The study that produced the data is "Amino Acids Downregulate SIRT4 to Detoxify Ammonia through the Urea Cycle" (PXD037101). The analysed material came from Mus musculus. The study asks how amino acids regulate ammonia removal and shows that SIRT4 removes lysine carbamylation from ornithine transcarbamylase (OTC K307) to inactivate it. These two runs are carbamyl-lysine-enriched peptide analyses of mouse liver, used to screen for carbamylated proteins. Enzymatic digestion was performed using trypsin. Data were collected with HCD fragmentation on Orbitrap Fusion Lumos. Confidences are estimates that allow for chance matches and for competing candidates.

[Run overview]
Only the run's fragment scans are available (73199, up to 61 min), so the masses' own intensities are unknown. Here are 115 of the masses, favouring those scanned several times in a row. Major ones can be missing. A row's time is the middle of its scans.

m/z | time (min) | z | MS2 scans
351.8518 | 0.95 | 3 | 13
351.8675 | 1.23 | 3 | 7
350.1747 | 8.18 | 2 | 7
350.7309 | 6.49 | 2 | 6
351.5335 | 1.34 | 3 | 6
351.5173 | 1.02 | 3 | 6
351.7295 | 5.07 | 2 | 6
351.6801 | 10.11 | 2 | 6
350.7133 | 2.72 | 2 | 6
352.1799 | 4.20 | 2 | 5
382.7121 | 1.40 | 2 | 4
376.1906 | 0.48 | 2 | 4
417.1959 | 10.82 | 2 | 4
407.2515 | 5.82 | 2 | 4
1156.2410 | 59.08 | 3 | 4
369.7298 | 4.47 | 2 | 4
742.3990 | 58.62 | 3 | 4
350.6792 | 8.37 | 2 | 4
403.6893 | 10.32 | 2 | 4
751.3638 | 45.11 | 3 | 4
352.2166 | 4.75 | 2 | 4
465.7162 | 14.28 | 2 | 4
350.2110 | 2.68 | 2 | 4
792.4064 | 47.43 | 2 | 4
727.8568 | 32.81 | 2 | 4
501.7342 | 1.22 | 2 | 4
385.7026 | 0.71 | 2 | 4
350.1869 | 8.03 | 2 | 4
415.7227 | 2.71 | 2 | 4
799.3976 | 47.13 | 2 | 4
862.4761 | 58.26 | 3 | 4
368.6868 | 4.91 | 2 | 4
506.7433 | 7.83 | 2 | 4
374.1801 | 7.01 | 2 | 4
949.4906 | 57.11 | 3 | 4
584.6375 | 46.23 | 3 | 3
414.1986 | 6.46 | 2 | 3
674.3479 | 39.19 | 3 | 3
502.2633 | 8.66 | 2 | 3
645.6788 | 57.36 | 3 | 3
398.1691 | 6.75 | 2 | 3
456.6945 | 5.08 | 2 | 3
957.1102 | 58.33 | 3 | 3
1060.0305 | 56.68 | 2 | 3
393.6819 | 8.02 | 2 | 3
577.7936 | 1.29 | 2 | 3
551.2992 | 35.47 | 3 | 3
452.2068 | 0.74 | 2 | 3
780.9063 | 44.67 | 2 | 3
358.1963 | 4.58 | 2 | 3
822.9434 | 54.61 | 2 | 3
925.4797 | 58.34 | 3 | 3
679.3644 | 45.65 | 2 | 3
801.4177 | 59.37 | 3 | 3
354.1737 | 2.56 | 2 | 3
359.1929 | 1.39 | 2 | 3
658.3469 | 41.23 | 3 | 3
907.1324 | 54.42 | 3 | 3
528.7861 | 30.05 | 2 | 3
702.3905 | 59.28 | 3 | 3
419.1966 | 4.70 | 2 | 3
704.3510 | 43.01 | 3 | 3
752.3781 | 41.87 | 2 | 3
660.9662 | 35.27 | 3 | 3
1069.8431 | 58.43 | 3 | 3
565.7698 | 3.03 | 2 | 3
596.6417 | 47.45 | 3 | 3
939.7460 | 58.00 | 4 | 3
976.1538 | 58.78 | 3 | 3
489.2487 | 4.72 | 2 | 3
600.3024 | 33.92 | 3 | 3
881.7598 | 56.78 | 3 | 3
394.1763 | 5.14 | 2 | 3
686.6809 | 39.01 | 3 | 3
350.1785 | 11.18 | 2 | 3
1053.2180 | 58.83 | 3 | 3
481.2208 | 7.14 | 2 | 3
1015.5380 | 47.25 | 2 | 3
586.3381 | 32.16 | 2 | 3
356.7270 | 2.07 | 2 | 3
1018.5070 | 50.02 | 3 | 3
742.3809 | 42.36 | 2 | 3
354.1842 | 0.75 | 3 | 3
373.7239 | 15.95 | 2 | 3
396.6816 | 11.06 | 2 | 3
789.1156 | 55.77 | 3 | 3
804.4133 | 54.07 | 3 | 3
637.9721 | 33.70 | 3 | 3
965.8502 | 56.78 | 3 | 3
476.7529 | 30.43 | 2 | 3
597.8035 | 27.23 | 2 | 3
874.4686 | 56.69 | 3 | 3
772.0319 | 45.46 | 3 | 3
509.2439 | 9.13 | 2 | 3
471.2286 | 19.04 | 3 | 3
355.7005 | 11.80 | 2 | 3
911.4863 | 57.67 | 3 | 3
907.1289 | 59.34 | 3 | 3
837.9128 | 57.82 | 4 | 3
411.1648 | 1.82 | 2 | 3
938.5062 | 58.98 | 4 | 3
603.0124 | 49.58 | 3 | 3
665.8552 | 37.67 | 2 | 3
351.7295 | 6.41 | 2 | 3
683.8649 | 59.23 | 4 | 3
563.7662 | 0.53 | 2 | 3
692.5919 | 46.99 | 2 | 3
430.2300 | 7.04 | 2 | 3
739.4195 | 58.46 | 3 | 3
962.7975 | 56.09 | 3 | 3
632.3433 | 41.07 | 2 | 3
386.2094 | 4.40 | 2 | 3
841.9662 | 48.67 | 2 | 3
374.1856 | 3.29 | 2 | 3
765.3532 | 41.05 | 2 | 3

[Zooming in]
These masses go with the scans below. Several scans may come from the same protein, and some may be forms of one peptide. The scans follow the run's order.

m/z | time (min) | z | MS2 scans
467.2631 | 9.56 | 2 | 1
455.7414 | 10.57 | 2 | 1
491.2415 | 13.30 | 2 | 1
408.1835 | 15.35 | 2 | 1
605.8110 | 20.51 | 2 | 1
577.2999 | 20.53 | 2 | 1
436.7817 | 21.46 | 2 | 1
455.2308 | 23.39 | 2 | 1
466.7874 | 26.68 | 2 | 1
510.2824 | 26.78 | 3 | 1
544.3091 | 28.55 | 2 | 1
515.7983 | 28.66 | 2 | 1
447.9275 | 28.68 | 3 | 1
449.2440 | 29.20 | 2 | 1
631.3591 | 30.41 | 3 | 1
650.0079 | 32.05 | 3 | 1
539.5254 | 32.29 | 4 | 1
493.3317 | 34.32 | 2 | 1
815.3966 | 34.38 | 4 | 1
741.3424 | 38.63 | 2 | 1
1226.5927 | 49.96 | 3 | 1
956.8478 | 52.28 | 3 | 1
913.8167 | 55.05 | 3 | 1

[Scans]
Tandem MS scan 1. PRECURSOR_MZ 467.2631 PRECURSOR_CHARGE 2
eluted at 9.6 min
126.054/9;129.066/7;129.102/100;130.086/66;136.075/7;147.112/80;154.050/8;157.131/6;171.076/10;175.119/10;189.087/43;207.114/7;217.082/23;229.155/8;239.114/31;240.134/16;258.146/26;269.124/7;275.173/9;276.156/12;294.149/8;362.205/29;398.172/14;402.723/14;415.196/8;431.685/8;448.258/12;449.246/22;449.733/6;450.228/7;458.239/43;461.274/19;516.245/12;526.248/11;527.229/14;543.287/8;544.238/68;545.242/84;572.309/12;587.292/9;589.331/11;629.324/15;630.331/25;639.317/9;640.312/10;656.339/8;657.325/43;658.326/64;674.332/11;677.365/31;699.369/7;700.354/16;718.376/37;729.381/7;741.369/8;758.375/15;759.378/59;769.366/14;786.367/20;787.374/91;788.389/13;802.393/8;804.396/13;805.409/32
Identified fragments:
147.112	y1
448.258	y4
677.365	y6
543.287	b5
674.332	b6
129.102	y1-H2O
130.086	y1-NH3
788.389	y7-NH3
240.134	b2-NH3
Putative peptide: KQTQGMIK
Chance of being right: 0.99
Protein: Serine protease inhibitor A3N (Serpina3n, Q91WP6)
Further peaks fit a co-eluting peptide: SEEQVSGAK, 2+, precursor 467.73. Ions: b2 217.082, y3 275.173, y4 362.205, y5 461.274, y6 589.331, y7 718.376

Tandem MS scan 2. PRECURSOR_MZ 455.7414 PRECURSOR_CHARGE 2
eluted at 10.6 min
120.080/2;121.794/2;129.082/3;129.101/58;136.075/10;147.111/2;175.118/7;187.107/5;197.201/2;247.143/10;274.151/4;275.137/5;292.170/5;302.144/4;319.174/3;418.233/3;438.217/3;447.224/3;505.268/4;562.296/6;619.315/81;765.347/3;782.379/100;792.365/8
Identified fragments:
175.118	y1
319.174	y3
418.233	y4
505.268	y5
562.296	y6
619.315	y7
782.379	y8
292.170	b2
302.144	y3-NH3
765.347	y8-NH3
274.151	b2-H2O
275.137	b2-NH3
447.224	p-NH3++
187.107	int SV
136.075	Y immonium
Putative peptide: KYGGSVGSR
Chance of being right: 0.99
Protein: UBX domain-containing protein 1 (Ubxn1, Q922Y1)

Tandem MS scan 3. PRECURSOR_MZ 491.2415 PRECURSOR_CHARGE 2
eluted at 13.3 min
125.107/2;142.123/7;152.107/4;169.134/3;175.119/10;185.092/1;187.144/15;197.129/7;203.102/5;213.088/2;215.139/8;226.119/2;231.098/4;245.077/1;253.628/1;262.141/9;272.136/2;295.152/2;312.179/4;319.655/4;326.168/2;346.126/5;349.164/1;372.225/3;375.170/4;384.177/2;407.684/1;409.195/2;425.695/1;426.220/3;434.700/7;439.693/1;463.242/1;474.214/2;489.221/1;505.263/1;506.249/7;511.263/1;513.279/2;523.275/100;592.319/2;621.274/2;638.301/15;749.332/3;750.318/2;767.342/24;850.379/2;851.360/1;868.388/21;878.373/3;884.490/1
Identified fragments:
175.119	y1
312.179	y2
426.220	y3
523.275	y4
262.141	y4++
638.301	y5
319.655	y5++
767.342	y6
384.177	y6++
868.388	y7
434.700	y7++
215.139	b2
295.152	y2-NH3
409.195	y3-NH3
505.263	y4-H2O
506.249	y4-NH3
253.628	y4-NH3++
621.274	y5-NH3
749.332	y6-H2O
750.318	y6-NH3
375.170	y6-H2O++
850.379	y7-H2O
851.360	y7-NH3
425.695	y7-H2O++
197.129	b2-H2O
326.168	b3-H2O
187.144	a2
185.092	int DP-CO
203.102	int TE-CO
213.088	int DP
231.098	int TE
245.077	int ED
346.126	int TED
349.164	int PNH
Putative peptide: LTEDPNHR
Chance of being right: 0.99
Protein: Choline dehydrogenase, mitochondrial (Chdh, Q8BJ64)

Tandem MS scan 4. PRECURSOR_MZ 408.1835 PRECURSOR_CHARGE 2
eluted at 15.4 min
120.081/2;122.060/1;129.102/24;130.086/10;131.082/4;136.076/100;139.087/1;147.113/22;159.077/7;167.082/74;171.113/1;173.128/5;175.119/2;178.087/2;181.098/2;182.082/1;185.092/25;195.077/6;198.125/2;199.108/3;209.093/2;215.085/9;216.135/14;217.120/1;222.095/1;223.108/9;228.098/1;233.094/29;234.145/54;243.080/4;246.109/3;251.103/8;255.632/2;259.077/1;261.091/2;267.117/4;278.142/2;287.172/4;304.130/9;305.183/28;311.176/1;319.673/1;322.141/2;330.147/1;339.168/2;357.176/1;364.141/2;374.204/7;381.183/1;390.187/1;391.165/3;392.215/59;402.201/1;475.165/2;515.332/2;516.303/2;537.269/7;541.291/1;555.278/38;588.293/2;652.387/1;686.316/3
Identified fragments:
147.113	y1
234.145	y2
305.183	y3
392.215	y4
555.278	y5
278.142	y5++
686.316	y6
261.091	b2
129.102	y1-H2O
130.086	y1-NH3
216.135	y2-H2O
217.120	y2-NH3
287.172	y3-H2O
374.204	y4-H2O
537.269	y5-H2O
243.080	b2-H2O
233.094	a2
131.082	int SA-CO
159.077	int SA
223.108	int YS-CO
228.098	int SAS-H2O
246.109	int SAS
251.103	int YS
304.130	int YSA-H2O
322.141	int YSA
136.076	Y immonium
Putative peptide: EMYSASK
Chance of being right: 0.99
Protein: Adenosylhomocysteinase (Ahcy, P50247)

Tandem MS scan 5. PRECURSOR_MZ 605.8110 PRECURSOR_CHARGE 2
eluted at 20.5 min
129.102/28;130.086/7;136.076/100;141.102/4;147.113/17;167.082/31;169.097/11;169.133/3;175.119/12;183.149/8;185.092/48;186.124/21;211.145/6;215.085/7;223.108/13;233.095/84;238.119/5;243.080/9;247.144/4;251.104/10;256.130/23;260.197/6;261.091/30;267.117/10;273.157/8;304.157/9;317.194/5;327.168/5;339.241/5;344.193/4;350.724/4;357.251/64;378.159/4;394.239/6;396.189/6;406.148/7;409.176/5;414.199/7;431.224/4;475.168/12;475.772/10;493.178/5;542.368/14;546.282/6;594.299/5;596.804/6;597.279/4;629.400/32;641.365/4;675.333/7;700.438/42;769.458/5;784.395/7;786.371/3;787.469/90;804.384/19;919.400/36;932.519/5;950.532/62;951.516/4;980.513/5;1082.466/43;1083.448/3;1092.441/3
Compared with scan 4, this peptide measures about 395.26 Da heavier. Recurring here: scan 4's b2 and y1. Moved by the same mass, divided by the ion's charge: scan 4's y2 to 629.400 (y5 here), y3 to 700.438 (y6 here), y4 to 787.469 (y7 here), y5 to 950.532 (y8 here), y5++ to 475.772 (y8++ here).
Identified fragments:
147.113	y1
260.197	y2
357.251	y3
542.368	y4
629.400	y5
700.438	y6
350.724	y6++
787.469	y7
394.239	y7++
950.532	y8
475.772	y8++
261.091	b2
129.102	y1-H2O
130.086	y1-NH3
339.241	y3-H2O
769.458	y7-H2O
932.519	y8-H2O
243.080	b2-H2O
406.148	b3-H2O
493.178	b4-H2O
233.095	a2
596.804	p-H2O++
183.149	int PL-CO
211.145	int PL
223.108	int YS-CO
251.104	int YS
273.157	int SK(cam)
344.193	int ASK(cam)
409.176	int YSAS
431.224	int SASK(cam)
136.076	Y immonium
Putative peptide: EMYSASK(cam)PLK
Chance of being right: 0.90
Protein: Adenosylhomocysteinase (Ahcy, P50247)

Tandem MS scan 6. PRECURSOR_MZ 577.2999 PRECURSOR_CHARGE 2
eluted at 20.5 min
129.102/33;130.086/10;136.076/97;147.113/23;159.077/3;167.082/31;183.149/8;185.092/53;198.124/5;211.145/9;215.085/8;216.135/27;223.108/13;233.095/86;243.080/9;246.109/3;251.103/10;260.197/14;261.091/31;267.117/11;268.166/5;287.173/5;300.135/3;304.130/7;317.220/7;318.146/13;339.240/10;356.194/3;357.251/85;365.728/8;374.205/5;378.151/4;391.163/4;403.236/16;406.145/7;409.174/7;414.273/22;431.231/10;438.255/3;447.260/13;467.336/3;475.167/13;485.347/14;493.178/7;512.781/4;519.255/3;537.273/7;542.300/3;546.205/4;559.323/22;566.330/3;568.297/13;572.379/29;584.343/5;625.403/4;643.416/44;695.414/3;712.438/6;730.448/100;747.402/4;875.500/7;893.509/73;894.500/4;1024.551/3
Compared with scan 5, the neutral mass is about 57.02 Da lighter. The peaks in common include scan 5's b2, y1, y2 and y3. Moved by the same mass, divided by the ion's charge: that scan's y4 to 485.347, y5 to 572.379, y6 to 643.416, y7 to 730.448, y7++ to 365.728.
Identified fragments:
147.113	y1
260.197	y2
357.251	y3
485.347	y4
572.379	y5
643.416	y6
730.448	y7
365.728	y7++
893.509	y8
447.260	y8++
1024.551	y9
512.781	y9++
261.091	b2
129.102	y1-H2O
130.086	y1-NH3
339.240	y3-H2O
467.336	y4-H2O
625.403	y6-H2O
712.438	y7-H2O
875.500	y8-H2O
438.255	y8-H2O++
243.080	b2-H2O
406.145	b3-H2O
493.178	b4-H2O
233.095	a2
568.297	p-H2O++
159.077	int SA
183.149	int PL-CO
198.124	int SK-H2O
211.145	int PL
216.135	int SK
223.108	int YS-CO
246.109	int SAS
251.103	int YS
287.173	int ASK
374.205	int SASK
409.174	int YSAS
136.076	Y immonium
Putative peptide: EMYSASKPLK
Chance of being right: 0.99
Protein: Adenosylhomocysteinase (Ahcy, P50247)

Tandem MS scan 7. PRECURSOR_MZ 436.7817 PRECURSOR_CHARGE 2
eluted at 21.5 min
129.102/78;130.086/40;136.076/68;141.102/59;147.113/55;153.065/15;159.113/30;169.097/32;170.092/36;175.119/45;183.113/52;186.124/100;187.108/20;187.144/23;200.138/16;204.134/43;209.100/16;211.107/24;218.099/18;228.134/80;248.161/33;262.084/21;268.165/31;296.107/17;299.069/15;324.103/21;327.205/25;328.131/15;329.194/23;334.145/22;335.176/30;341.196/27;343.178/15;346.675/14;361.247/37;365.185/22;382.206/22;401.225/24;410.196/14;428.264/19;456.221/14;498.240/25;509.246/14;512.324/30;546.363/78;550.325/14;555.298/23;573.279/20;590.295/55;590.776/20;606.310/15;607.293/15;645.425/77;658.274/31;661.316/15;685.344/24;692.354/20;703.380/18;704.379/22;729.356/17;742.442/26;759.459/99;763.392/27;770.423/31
Identified fragments:
147.113	y1
248.161	y2
361.247	y3
546.363	y4
645.425	y5
759.459	y6
228.134	b2
327.205	b3
512.324	b4
129.102	y1-H2O
130.086	y1-NH3
742.442	y6-NH3
211.107	b2-NH3
200.138	a2
428.264	p-NH3++
Putative peptide: LNVK(cam)LTK
Chance of being right: 0.90
Protein: Adenosylhomocysteinase (Ahcy, P50247)

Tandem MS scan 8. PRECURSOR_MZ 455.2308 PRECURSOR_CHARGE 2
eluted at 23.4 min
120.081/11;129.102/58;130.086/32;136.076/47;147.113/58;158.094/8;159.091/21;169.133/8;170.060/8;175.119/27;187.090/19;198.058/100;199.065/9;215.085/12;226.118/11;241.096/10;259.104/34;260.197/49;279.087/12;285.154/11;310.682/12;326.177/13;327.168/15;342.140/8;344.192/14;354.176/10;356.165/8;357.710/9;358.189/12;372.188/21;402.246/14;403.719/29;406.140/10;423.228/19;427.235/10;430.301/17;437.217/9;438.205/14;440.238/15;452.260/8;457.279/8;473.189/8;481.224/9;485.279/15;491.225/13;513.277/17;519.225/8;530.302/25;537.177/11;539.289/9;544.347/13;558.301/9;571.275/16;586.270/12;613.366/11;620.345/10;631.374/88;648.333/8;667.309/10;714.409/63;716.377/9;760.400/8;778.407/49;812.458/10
Identified fragments:
147.113	y1
260.197	y2
430.301	y4
544.347	y5
631.374	y6
778.407	y7
279.087	b2
537.177	b5
129.102	y1-H2O
130.086	y1-NH3
613.366	y6-H2O
714.409	y7-CH4SO
760.400	y7-H2O
215.085	b2-CH4SO
423.228	p-CH4SO++
259.104	int SNG
285.154	int NGI
372.188	int SNGI
406.140	int M(ox)SNG
Putative peptide: MM(ox)SNGILK
Chance of being right: 0.95
Protein: Adenosylhomocysteinase (Ahcy, P50247)

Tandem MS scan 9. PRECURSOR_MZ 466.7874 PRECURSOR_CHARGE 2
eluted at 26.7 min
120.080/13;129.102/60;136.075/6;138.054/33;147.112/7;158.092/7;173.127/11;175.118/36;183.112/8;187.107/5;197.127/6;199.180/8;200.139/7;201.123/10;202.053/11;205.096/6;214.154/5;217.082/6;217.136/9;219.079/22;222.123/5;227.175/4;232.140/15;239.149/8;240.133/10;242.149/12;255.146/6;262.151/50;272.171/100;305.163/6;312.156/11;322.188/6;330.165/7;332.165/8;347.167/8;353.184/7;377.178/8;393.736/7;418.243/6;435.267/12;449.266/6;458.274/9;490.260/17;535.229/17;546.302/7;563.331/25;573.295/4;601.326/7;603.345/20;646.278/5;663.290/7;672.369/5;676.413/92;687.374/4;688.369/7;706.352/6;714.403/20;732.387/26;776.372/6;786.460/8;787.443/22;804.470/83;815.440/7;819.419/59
Identified fragments:
175.118	y1
322.188	y2
435.267	y3
563.331	y4
676.413	y5
804.470	y6
158.092	y1-NH3
305.163	y2-NH3
418.243	y3-NH3
546.302	y4-NH3
787.443	y6-NH3
239.149	b2-H2O
240.133	b2-NH3
458.274	p-NH3++
120.080	F immonium
Putative peptide: KQLQLFR
Chance of being right: 0.99
Protein: N-acetyltransferase 8F1 (Nat8f1, Q9JIZ0) (or a close relative)

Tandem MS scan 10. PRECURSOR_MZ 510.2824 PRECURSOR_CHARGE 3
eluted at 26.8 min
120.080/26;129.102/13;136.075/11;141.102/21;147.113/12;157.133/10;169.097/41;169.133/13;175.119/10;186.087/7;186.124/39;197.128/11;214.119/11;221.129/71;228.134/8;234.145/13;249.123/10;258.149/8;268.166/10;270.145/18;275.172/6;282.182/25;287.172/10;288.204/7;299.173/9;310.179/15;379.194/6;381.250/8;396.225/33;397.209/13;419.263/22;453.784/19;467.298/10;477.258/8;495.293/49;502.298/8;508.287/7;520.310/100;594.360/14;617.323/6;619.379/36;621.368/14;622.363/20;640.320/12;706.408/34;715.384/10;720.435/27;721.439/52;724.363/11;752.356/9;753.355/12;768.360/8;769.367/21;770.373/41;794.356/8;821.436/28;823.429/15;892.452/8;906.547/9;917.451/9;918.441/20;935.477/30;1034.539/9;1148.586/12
Identified fragments:
147.113	y1
234.145	y2
419.263	y3
520.310	y4
619.379	y5
706.408	y6
821.436	y7
935.477	y8
1034.539	y9
1148.586	y10
715.384	y13++
477.258	y13+++
197.128	b2
268.166	b3
381.250	b4
495.293	b5
594.360	b6
823.429	b8
129.102	y1-H2O
502.298	y4-H2O
918.441	y8-NH3
892.452	b9-H2O
169.133	a2
467.298	a5
282.182	int PAI
299.173	int AIN
396.225	int PAIN
Putative peptide: VPAINVNDSVTK(cam)SK
Chance of being right: 0.90
Protein: Adenosylhomocysteinase (Ahcy, P50247)

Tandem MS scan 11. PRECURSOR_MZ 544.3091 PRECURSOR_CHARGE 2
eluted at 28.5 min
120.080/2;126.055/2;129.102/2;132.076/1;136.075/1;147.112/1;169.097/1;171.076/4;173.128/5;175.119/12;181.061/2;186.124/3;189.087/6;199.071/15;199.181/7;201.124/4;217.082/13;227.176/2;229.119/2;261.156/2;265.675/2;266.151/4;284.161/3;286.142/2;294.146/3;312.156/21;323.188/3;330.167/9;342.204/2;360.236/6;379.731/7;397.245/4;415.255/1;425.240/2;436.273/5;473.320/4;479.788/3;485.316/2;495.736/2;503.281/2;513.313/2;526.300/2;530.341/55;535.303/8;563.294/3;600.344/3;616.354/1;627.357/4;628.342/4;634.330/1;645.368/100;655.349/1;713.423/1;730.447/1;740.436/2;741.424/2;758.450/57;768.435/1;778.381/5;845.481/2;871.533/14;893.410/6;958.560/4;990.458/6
Identified fragments:
175.119	y1
360.236	y2
473.320	y3
530.341	y4
265.675	y4++
645.368	y5
323.188	y5++
758.450	y6
379.731	y6++
871.533	y7
436.273	y7++
479.788	y8++
217.082	b2
330.167	b3
513.313	y4-NH3
627.357	y5-H2O
628.342	y5-NH3
740.436	y6-H2O
741.424	y6-NH3
199.071	b2-H2O
312.156	b3-H2O
425.240	b4-H2O
189.087	a2
535.303	p-H2O++
173.128	int SL-CO
199.181	int LI-CO
201.124	int SL
227.176	int LI
229.119	int ID
286.142	int IDG
342.204	int LID
Putative peptide: ESLIDGIK(cam)R
Chance of being right: 0.85
Other contenders: ESILDGLK(cam)R 0.05
The I/L forms fit the peaks equally well.
Protein: Adenosylhomocysteinase (Ahcy, P50247) (or a close relative)

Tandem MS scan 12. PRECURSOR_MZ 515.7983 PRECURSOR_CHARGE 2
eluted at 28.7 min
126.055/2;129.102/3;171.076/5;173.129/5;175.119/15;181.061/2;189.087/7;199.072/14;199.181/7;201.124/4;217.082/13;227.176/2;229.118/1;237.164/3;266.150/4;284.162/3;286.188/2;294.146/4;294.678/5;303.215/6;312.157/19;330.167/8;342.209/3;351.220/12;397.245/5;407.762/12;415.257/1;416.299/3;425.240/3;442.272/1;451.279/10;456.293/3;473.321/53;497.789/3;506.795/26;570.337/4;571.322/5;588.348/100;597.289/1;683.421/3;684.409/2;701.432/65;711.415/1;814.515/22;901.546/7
Identified fragments:
175.119	y1
303.215	y2
416.299	y3
473.321	y4
237.164	y4++
588.348	y5
294.678	y5++
701.432	y6
351.220	y6++
814.515	y7
407.762	y7++
901.546	y8
451.279	y8++
217.082	b2
330.167	b3
286.188	y2-NH3
456.293	y4-NH3
570.337	y5-H2O
571.322	y5-NH3
683.421	y6-H2O
684.409	y6-NH3
442.272	y8-H2O++
199.072	b2-H2O
312.157	b3-H2O
425.240	b4-H2O
597.289	b6-H2O
189.087	a2
506.795	p-H2O++
173.129	int SL-CO
199.181	int LI-CO
201.124	int SL
227.176	int LI
229.118	int ID
Putative peptide: ESLIDGIKR
Chance of being right: 0.50
Other contenders: ESILDGLKR 0.50
The I/L forms fit the peaks equally well.
Protein: Adenosylhomocysteinase (Ahcy, P50247) (or a close relative)

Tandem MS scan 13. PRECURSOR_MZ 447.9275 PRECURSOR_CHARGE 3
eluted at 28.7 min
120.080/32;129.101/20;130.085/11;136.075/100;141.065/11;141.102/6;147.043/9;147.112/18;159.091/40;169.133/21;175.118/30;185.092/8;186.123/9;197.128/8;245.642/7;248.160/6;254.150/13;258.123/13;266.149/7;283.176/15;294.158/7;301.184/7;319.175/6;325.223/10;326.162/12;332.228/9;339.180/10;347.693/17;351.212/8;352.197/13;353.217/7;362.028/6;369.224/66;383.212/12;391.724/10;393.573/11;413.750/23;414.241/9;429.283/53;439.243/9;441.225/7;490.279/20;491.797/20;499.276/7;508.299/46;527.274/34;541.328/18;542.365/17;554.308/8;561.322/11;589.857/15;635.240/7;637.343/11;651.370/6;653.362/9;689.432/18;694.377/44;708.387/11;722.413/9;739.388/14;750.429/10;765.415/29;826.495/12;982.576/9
Identified fragments:
147.112	y1
332.228	y2
429.283	y3
542.365	y4
689.432	y5
826.495	y6
413.750	y6++
982.576	y8
491.797	y8++
541.328	y9++
589.857	y10++
393.573	y10+++
129.101	y1-H2O
130.085	y1-NH3
254.150	int PVG
294.158	int GVH
353.217	int PVGV
441.225	int GVHF
490.279	int PVGVH
637.343	int PVGVHF
120.080	F immonium
136.075	Y immonium
Putative peptide: YPVGVHFLPK(cam)K
Chance of being right: 0.90
Protein: Adenosylhomocysteinase (Ahcy, P50247)

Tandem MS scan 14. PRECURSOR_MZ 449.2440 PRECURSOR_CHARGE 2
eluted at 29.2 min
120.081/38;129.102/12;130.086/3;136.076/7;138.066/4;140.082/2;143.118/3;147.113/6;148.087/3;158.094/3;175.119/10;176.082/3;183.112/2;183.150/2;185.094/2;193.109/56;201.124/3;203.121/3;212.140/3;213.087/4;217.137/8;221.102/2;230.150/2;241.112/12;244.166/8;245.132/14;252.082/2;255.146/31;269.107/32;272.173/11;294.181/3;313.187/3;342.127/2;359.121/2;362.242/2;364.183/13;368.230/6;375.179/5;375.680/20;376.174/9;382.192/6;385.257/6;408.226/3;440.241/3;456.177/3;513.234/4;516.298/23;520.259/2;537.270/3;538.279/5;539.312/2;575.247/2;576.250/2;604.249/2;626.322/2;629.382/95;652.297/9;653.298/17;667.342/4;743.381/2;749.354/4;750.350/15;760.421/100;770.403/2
Identified fragments:
175.119	y1
272.173	y2
385.257	y3
516.298	y4
629.382	y5
760.421	y6
269.107	b2
382.192	b3
513.234	b4
626.322	b5
158.094	y1-NH3
255.146	y2-NH3
368.230	y3-NH3
364.183	b3-H2O
241.112	a2
440.241	p-H2O++
217.137	int ML-CO
245.132	int ML
376.174	int MLM
Putative peptide: HMLMLPR
Chance of being right: 0.99
Protein: N-acetyltransferase 8F1 (Nat8f1, Q9JIZ0)

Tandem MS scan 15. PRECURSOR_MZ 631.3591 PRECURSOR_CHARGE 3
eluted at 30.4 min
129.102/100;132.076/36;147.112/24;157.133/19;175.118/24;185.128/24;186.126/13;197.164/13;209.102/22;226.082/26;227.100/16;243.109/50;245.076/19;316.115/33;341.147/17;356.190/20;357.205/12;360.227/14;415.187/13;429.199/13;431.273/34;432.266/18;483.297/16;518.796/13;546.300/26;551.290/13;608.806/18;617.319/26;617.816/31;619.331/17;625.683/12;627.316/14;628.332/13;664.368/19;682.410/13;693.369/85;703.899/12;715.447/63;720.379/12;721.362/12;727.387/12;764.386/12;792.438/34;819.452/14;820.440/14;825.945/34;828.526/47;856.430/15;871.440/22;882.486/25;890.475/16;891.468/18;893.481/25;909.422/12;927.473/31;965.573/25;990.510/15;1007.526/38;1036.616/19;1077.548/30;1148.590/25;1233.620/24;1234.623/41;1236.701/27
Identified fragments:
147.112	y1
360.227	y3
715.447	y6
828.526	y7
965.573	y8
483.297	y8++
1036.616	y9
1236.701	y11
703.899	y13++
825.945	y15++
882.486	y16++
357.205	b3
727.387	b7
856.430	b8
927.473	b9
1234.623	b12
617.816	b12++
129.102	y1-H2O
608.806	b12-H2O++
625.683	p-NH3+++
316.115	int DEA
429.199	int LDEA
Putative peptide: KLDEAVAEAHLGK(cam)LNVK
Chance of being right: 0.70
Protein: Adenosylhomocysteinase (Ahcy, P50247), if the peptide is right

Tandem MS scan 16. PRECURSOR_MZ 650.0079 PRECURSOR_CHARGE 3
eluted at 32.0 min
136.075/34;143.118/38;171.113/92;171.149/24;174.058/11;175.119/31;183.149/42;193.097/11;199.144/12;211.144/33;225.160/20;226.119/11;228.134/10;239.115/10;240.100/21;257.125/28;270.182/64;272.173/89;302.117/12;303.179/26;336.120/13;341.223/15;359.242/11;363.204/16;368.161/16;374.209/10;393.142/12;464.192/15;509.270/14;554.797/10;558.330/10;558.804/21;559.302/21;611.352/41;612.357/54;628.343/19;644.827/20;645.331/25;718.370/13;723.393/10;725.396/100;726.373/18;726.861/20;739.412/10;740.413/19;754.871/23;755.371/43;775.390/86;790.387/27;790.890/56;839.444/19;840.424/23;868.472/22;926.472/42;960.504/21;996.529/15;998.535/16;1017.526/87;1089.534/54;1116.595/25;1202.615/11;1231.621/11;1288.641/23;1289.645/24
Identified fragments:
175.119	y1
359.242	y3
558.330	y5
718.370	y6
775.390	y7
960.504	y8
1017.526	y9
509.270	y9++
1116.595	y10
558.804	y10++
1231.621	y11
1288.641	y12
644.827	y12++
754.871	y14++
790.387	y15++
171.113	b2
270.182	b3
143.118	a2
228.134	int VAG
336.120	int YGD
393.142	int GYGD
136.075	Y immonium
559.302	y10++ M+1
645.331	y12++ M+1
1289.645	y12 M+1
Putative peptide: VAVVAGYGDVGK(cam)GC(cam)AQALR
Chance of being right: 0.90
Protein: Adenosylhomocysteinase (Ahcy, P50247)

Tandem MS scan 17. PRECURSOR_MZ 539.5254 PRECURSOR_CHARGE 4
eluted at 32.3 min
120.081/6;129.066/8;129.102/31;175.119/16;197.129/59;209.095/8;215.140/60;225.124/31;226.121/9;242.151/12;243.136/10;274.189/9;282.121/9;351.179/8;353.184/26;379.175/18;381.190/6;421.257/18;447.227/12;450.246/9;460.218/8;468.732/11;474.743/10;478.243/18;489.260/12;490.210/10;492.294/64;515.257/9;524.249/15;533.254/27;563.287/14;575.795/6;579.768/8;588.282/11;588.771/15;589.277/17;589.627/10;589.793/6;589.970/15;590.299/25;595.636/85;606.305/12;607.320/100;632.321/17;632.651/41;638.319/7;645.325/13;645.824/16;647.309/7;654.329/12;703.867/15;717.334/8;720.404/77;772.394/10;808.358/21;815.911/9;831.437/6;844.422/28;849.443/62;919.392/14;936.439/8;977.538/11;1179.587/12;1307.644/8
Identified fragments:
175.119	y1
274.189	y2
421.257	y3
492.294	y4
607.320	y5
720.404	y6
849.443	y7
977.538	y8
1179.587	y10
590.299	y10++
1307.644	y11
654.329	y11++
703.867	y12++
772.394	y13++
515.257	y13+++
815.911	y14++
844.422	y15++
563.287	y15+++
595.636	y16+++
638.319	y17+++
243.136	b2
831.437	y7-H2O
645.325	y11-H2O++
645.824	y11-NH3++
225.124	b2-H2O
353.184	b3-H2O
215.140	a2
242.151	int LQ
282.121	int GSH
379.175	int PGSH
381.190	int GSHV
478.243	int PGSHV
120.081	F immonium
Putative peptide: ELQPGSHVQSDKEIDAFVR
Chance of being right: 0.99
Protein: Choline dehydrogenase, mitochondrial (Chdh, Q8BJ64)

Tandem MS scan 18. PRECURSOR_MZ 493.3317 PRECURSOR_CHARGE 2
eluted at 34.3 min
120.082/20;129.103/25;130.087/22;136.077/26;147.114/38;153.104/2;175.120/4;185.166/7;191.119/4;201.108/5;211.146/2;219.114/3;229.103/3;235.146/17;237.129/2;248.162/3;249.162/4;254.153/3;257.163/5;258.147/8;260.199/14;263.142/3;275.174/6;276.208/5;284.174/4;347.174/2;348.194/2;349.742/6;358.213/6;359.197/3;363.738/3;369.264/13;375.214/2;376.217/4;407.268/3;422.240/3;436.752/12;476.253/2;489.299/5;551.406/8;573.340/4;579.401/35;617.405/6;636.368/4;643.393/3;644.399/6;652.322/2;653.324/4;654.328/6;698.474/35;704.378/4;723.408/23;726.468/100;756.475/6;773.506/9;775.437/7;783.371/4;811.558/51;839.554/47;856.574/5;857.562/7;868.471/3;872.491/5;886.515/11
Identified fragments:
147.114	y1
260.199	y2
407.268	y3
617.405	y5
773.506	y6
369.264	b3
579.401	b5
726.468	b6
363.738	b6++
839.554	b7
129.103	y1-H2O
130.087	y1-NH3
756.475	y6-NH3
185.166	a2
551.406	a5
698.474	a6
811.558	a7
211.146	int PL
358.213	int PLF
120.082	F immonium
Putative peptide: VIRPLFLK
Chance of being right: 0.99
Protein: Receptor expression-enhancing protein 6 (Reep6, Q9JM62)

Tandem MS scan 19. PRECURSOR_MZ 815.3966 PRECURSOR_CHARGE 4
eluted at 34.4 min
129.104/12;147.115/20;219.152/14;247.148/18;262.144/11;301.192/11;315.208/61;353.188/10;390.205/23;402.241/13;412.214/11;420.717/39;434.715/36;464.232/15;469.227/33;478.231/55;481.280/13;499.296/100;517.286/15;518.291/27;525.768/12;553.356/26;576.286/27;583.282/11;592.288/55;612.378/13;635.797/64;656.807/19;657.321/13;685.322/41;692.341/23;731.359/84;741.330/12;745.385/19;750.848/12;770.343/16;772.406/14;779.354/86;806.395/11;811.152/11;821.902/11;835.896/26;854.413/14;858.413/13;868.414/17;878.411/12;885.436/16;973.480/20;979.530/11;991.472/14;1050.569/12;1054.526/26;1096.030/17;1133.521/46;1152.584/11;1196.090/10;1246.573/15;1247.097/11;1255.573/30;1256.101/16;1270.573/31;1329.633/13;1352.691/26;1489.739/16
Identified fragments:
147.115	y1
315.208	y3
402.241	y4
499.296	y5
612.378	y6
979.530	y9
1050.569	y10
1352.691	y13
1489.739	y14
745.385	y14++
1096.030	y21++
1152.584	y22++
1196.090	y23++
731.359	b6
868.414	b7
434.715	b7++
478.231	b8++
592.288	b10++
656.807	b11++
685.322	b12++
750.848	b13++
779.354	b14++
835.896	b15++
885.436	b16++
1255.573	b23++
129.104	y1-H2O
481.280	y5-H2O
517.286	y10-NH3++
1256.101	y24-NH3++
469.227	b8-H2O++
525.768	b9-H2O++
583.282	b10-H2O++
770.343	b14-H2O++
1246.573	b23-H2O++
1247.097	b23-NH3++
811.152	p-NH3++++
353.188	int PSPA
Putative peptide: RPFTNDHSLDEGMGLVHSNTATEHIPSPAK
Chance of being right: 0.99
Protein: Hydroxymethylglutaryl-CoA synthase, cytoplasmic (Hmgcs1, Q8JZK9)

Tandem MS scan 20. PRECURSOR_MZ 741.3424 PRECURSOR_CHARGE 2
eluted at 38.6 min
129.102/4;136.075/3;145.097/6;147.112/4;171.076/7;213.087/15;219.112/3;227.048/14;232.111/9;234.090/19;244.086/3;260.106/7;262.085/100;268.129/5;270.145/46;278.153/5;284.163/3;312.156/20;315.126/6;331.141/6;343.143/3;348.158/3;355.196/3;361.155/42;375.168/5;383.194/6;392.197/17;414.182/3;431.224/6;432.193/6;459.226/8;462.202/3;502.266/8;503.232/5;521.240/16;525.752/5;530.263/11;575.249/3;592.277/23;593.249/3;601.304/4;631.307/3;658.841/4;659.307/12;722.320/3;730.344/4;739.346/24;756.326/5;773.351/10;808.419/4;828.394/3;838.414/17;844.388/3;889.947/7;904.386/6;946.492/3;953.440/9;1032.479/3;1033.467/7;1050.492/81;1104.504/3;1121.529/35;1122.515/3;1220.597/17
Identified fragments:
147.112	y1
278.153	y2
392.197	y3
521.240	y4
592.277	y5
739.346	y6
838.414	y7
953.440	y8
1050.492	y9
525.752	y9++
1121.529	y10
1220.597	y11
262.085	b2
361.155	b3
432.193	b4
129.102	y1-H2O
375.168	y3-NH3
503.232	y4-H2O
575.249	y5-NH3
722.320	y6-NH3
1032.479	y9-H2O
1033.467	y9-NH3
1104.504	y10-NH3
343.143	b3-H2O
414.182	b4-H2O
234.090	a2
213.087	int PD
219.112	int FA
232.111	int C(cam)V-CO
260.106	int C(cam)V
312.156	int PDV
348.158	int FAE
383.194	int VAPD
459.226	int PDVF
462.202	int FAEN
530.263	int PDVFA
659.307	int PDVFAE
Putative peptide: TC(cam)VAPDVFAENMK
Chance of being right: 0.99
Protein: Hydroxymethylglutaryl-CoA synthase, cytoplasmic (Hmgcs1, Q8JZK9)

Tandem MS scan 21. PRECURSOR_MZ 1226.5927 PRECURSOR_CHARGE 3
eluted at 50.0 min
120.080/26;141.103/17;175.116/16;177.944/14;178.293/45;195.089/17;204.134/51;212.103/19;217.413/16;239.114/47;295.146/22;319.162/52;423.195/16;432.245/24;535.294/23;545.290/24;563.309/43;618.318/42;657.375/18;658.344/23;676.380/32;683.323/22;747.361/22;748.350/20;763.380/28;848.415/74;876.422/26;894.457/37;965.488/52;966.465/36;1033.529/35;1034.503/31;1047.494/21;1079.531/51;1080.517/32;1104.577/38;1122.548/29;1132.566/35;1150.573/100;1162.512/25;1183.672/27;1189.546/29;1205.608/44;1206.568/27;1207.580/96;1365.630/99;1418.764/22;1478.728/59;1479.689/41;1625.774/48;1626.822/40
Identified fragments:
204.134	y2
319.162	y3
432.245	y4
618.318	y5
747.361	y6
848.415	y7
1033.529	y8
1104.577	y9
1205.608	y10
1365.630	y11
683.323	y11++
1478.728	y12
1625.774	y13
239.114	b2
676.380	b7
894.457	b9
965.488	b10
1079.531	b11
1150.573	b12
1207.580	b13
545.290	b6-H2O
1132.566	b12-H2O
212.103	int PN
295.146	int FF
120.080	F immonium
Putative peptide: HTGPGILSMANAGPNTNGSQFFIC(cam)TAK(cam)TEWLDGK
Chance of being right: 0.90
Protein: Peptidyl-prolyl cis-trans isomerase A (Ppia, P17742)

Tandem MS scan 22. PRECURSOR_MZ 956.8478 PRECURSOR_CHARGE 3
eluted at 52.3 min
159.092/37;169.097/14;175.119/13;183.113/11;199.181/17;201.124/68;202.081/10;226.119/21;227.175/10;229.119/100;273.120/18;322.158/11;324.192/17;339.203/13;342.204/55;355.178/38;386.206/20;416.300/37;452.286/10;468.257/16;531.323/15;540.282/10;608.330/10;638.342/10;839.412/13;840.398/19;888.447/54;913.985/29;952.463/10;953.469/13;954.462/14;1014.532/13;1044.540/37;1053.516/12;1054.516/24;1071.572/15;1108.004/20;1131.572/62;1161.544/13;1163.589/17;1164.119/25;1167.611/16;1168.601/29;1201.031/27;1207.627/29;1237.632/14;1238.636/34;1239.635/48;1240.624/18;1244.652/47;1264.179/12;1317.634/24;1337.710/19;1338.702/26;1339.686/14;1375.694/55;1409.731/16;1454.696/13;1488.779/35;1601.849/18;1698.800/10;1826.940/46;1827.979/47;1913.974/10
Identified fragments:
416.300	y3
531.323	y4
888.447	y8
1044.540	y10
1131.572	y11
1244.652	y12
1375.694	y13
1488.779	y14
1601.849	y15
913.985	y17++
1913.974	y18
1071.572	y20++
1164.119	y23++
1207.627	y24++
1264.179	y25++
229.119	b2
342.204	b3
324.192	b3-H2O
638.342	b7-H2O
201.124	a2
199.181	int IL-CO
202.081	int SGG
226.119	int PQ
227.175	int IL
273.120	int SGGA
339.203	int PQL
452.286	int PQLL
Putative peptide: EVILSGGAIN(deam)SPQLLMLSGVGNADDLRK
Chance of being right: 0.45
Other contenders: EVILSGGAINSPQLLMLSGVGNADDLRK as its M+1 isotope 0.30
The extra dalton could be deamidation or an isotope peak.
Protein: Choline dehydrogenase, mitochondrial (Chdh, Q8BJ64), if the peptide is right

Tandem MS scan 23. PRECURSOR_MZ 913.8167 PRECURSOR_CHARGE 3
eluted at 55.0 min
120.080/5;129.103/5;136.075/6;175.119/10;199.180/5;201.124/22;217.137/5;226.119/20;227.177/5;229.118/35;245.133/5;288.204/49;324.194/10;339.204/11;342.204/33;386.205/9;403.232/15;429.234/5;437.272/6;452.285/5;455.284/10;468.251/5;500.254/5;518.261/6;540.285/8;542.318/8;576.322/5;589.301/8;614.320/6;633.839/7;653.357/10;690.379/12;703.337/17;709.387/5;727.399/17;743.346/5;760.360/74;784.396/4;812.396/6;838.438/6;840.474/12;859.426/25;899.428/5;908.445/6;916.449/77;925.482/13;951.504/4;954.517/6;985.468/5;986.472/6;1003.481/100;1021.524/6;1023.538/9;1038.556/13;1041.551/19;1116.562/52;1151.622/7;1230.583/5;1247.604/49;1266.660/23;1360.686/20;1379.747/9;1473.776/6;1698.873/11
Identified fragments:
175.119	y1
288.204	y2
403.232	y3
518.261	y4
589.301	y5
703.337	y6
760.360	y7
859.426	y8
916.449	y9
1003.481	y10
1116.562	y11
1247.604	y12
1360.686	y13
1473.776	y14
1698.873	y16
229.118	b2
342.204	b3
455.284	b4
542.318	b5
727.399	b8
840.474	b9
954.517	b10
1041.551	b11
1266.660	b13
1379.747	b14
386.205	y3-NH3
500.254	y4-H2O
899.428	y9-NH3
985.468	y10-H2O
1230.583	y12-NH3
324.194	b3-H2O
437.272	b4-H2O
709.387	b8-H2O
1023.538	b11-H2O
201.124	a2
199.180	int IL-CO
217.137	int LM-CO
226.119	int PQ
227.177	int IL
245.133	int LM
339.204	int PQL
452.285	int PQLL
Putative peptide: EVILSGGAINSPQLLMLSGVGNADDLR
Chance of being right: 0.99
Protein: Choline dehydrogenase, mitochondrial (Chdh, Q8BJ64)

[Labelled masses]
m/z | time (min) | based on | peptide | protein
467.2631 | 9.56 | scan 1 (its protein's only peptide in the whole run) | KQTQGMIK | Serpina3n (rests on one peptide)
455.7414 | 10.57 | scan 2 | KYGGSVGSR | Ubxn1
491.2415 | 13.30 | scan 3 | LTEDPNHR | Chdh
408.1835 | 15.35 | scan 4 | EMYSASK | Ahcy
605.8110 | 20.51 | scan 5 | EMYSASK(cam)PLK | Ahcy
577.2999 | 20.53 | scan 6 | EMYSASKPLK | Ahcy
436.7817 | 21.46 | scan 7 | LNVK(cam)LTK | Ahcy
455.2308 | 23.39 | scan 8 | MM(ox)SNGILK | Ahcy
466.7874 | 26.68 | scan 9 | KQLQLFR | Nat8f1 (or a close relative)
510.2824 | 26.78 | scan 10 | VPAINVNDSVTK(cam)SK | Ahcy
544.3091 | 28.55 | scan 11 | ESLIDGIK(cam)R | Ahcy (or a close relative)
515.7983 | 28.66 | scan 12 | ESLIDGIKR (I or L uncertain) | Ahcy (or a close relative)
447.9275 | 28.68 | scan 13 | YPVGVHFLPK(cam)K | Ahcy
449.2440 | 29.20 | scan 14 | HMLMLPR | Nat8f1
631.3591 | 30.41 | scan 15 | KLDEAVAEAHLGK(cam)LNVK (uncertain) | Ahcy, if the peptide is right
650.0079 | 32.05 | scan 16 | VAVVAGYGDVGK(cam)GC(cam)AQALR | Ahcy
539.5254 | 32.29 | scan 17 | ELQPGSHVQSDKEIDAFVR | Chdh
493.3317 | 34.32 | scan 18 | VIRPLFLK | Reep6
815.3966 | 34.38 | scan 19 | RPFTNDHSLDEGMGLVHSNTATEHIPSPAK | Hmgcs1
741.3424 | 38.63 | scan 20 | TC(cam)VAPDVFAENMK | Hmgcs1
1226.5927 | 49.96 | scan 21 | HTGPGILSMANAGPNTNGSQFFIC(cam)TAK(cam)TEWLDGK | Ppia
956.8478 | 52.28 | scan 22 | EVILSGGAIN(deam)SPQLLMLSGVGNADDLRK (only a guess) | Chdh, if the peptide is right
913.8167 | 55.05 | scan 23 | EVILSGGAINSPQLLMLSGVGNADDLR | Chdh

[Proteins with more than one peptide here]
- Scans 3, 17 and 23: 3 peptides of Choline dehydrogenase, mitochondrial (Chdh, Q8BJ64). These scans cover residues 61-68, 293-319 and 487-505 of its 596 residues. Scan 22 may belong here too.
- Scans 4, 5, 6, 7, 8, 10, 11, 12, 13 and 16: 8 peptides of Adenosylhomocysteinase (Ahcy, P50247). These scans cover residues 37-46, 167-188, 197-205, 215-233, 379-389 and 402-408 of its 432 residues. 1 of the peptides could also come from a close relative. Scan 15 may belong here too.
- Scans 9 and 14: 2 peptides of N-acetyltransferase 8F1 (Nat8f1, Q9JIZ0). These scans cover residues 35-41 and 135-141 of its 222 residues. 1 of the peptides could also come from a close relative.
- Scans 19 and 20: 2 peptides of Hydroxymethylglutaryl-CoA synthase, cytoplasmic (Hmgcs1, Q8JZK9). These scans cover residues 416-428 and 469-498 of its 520 residues.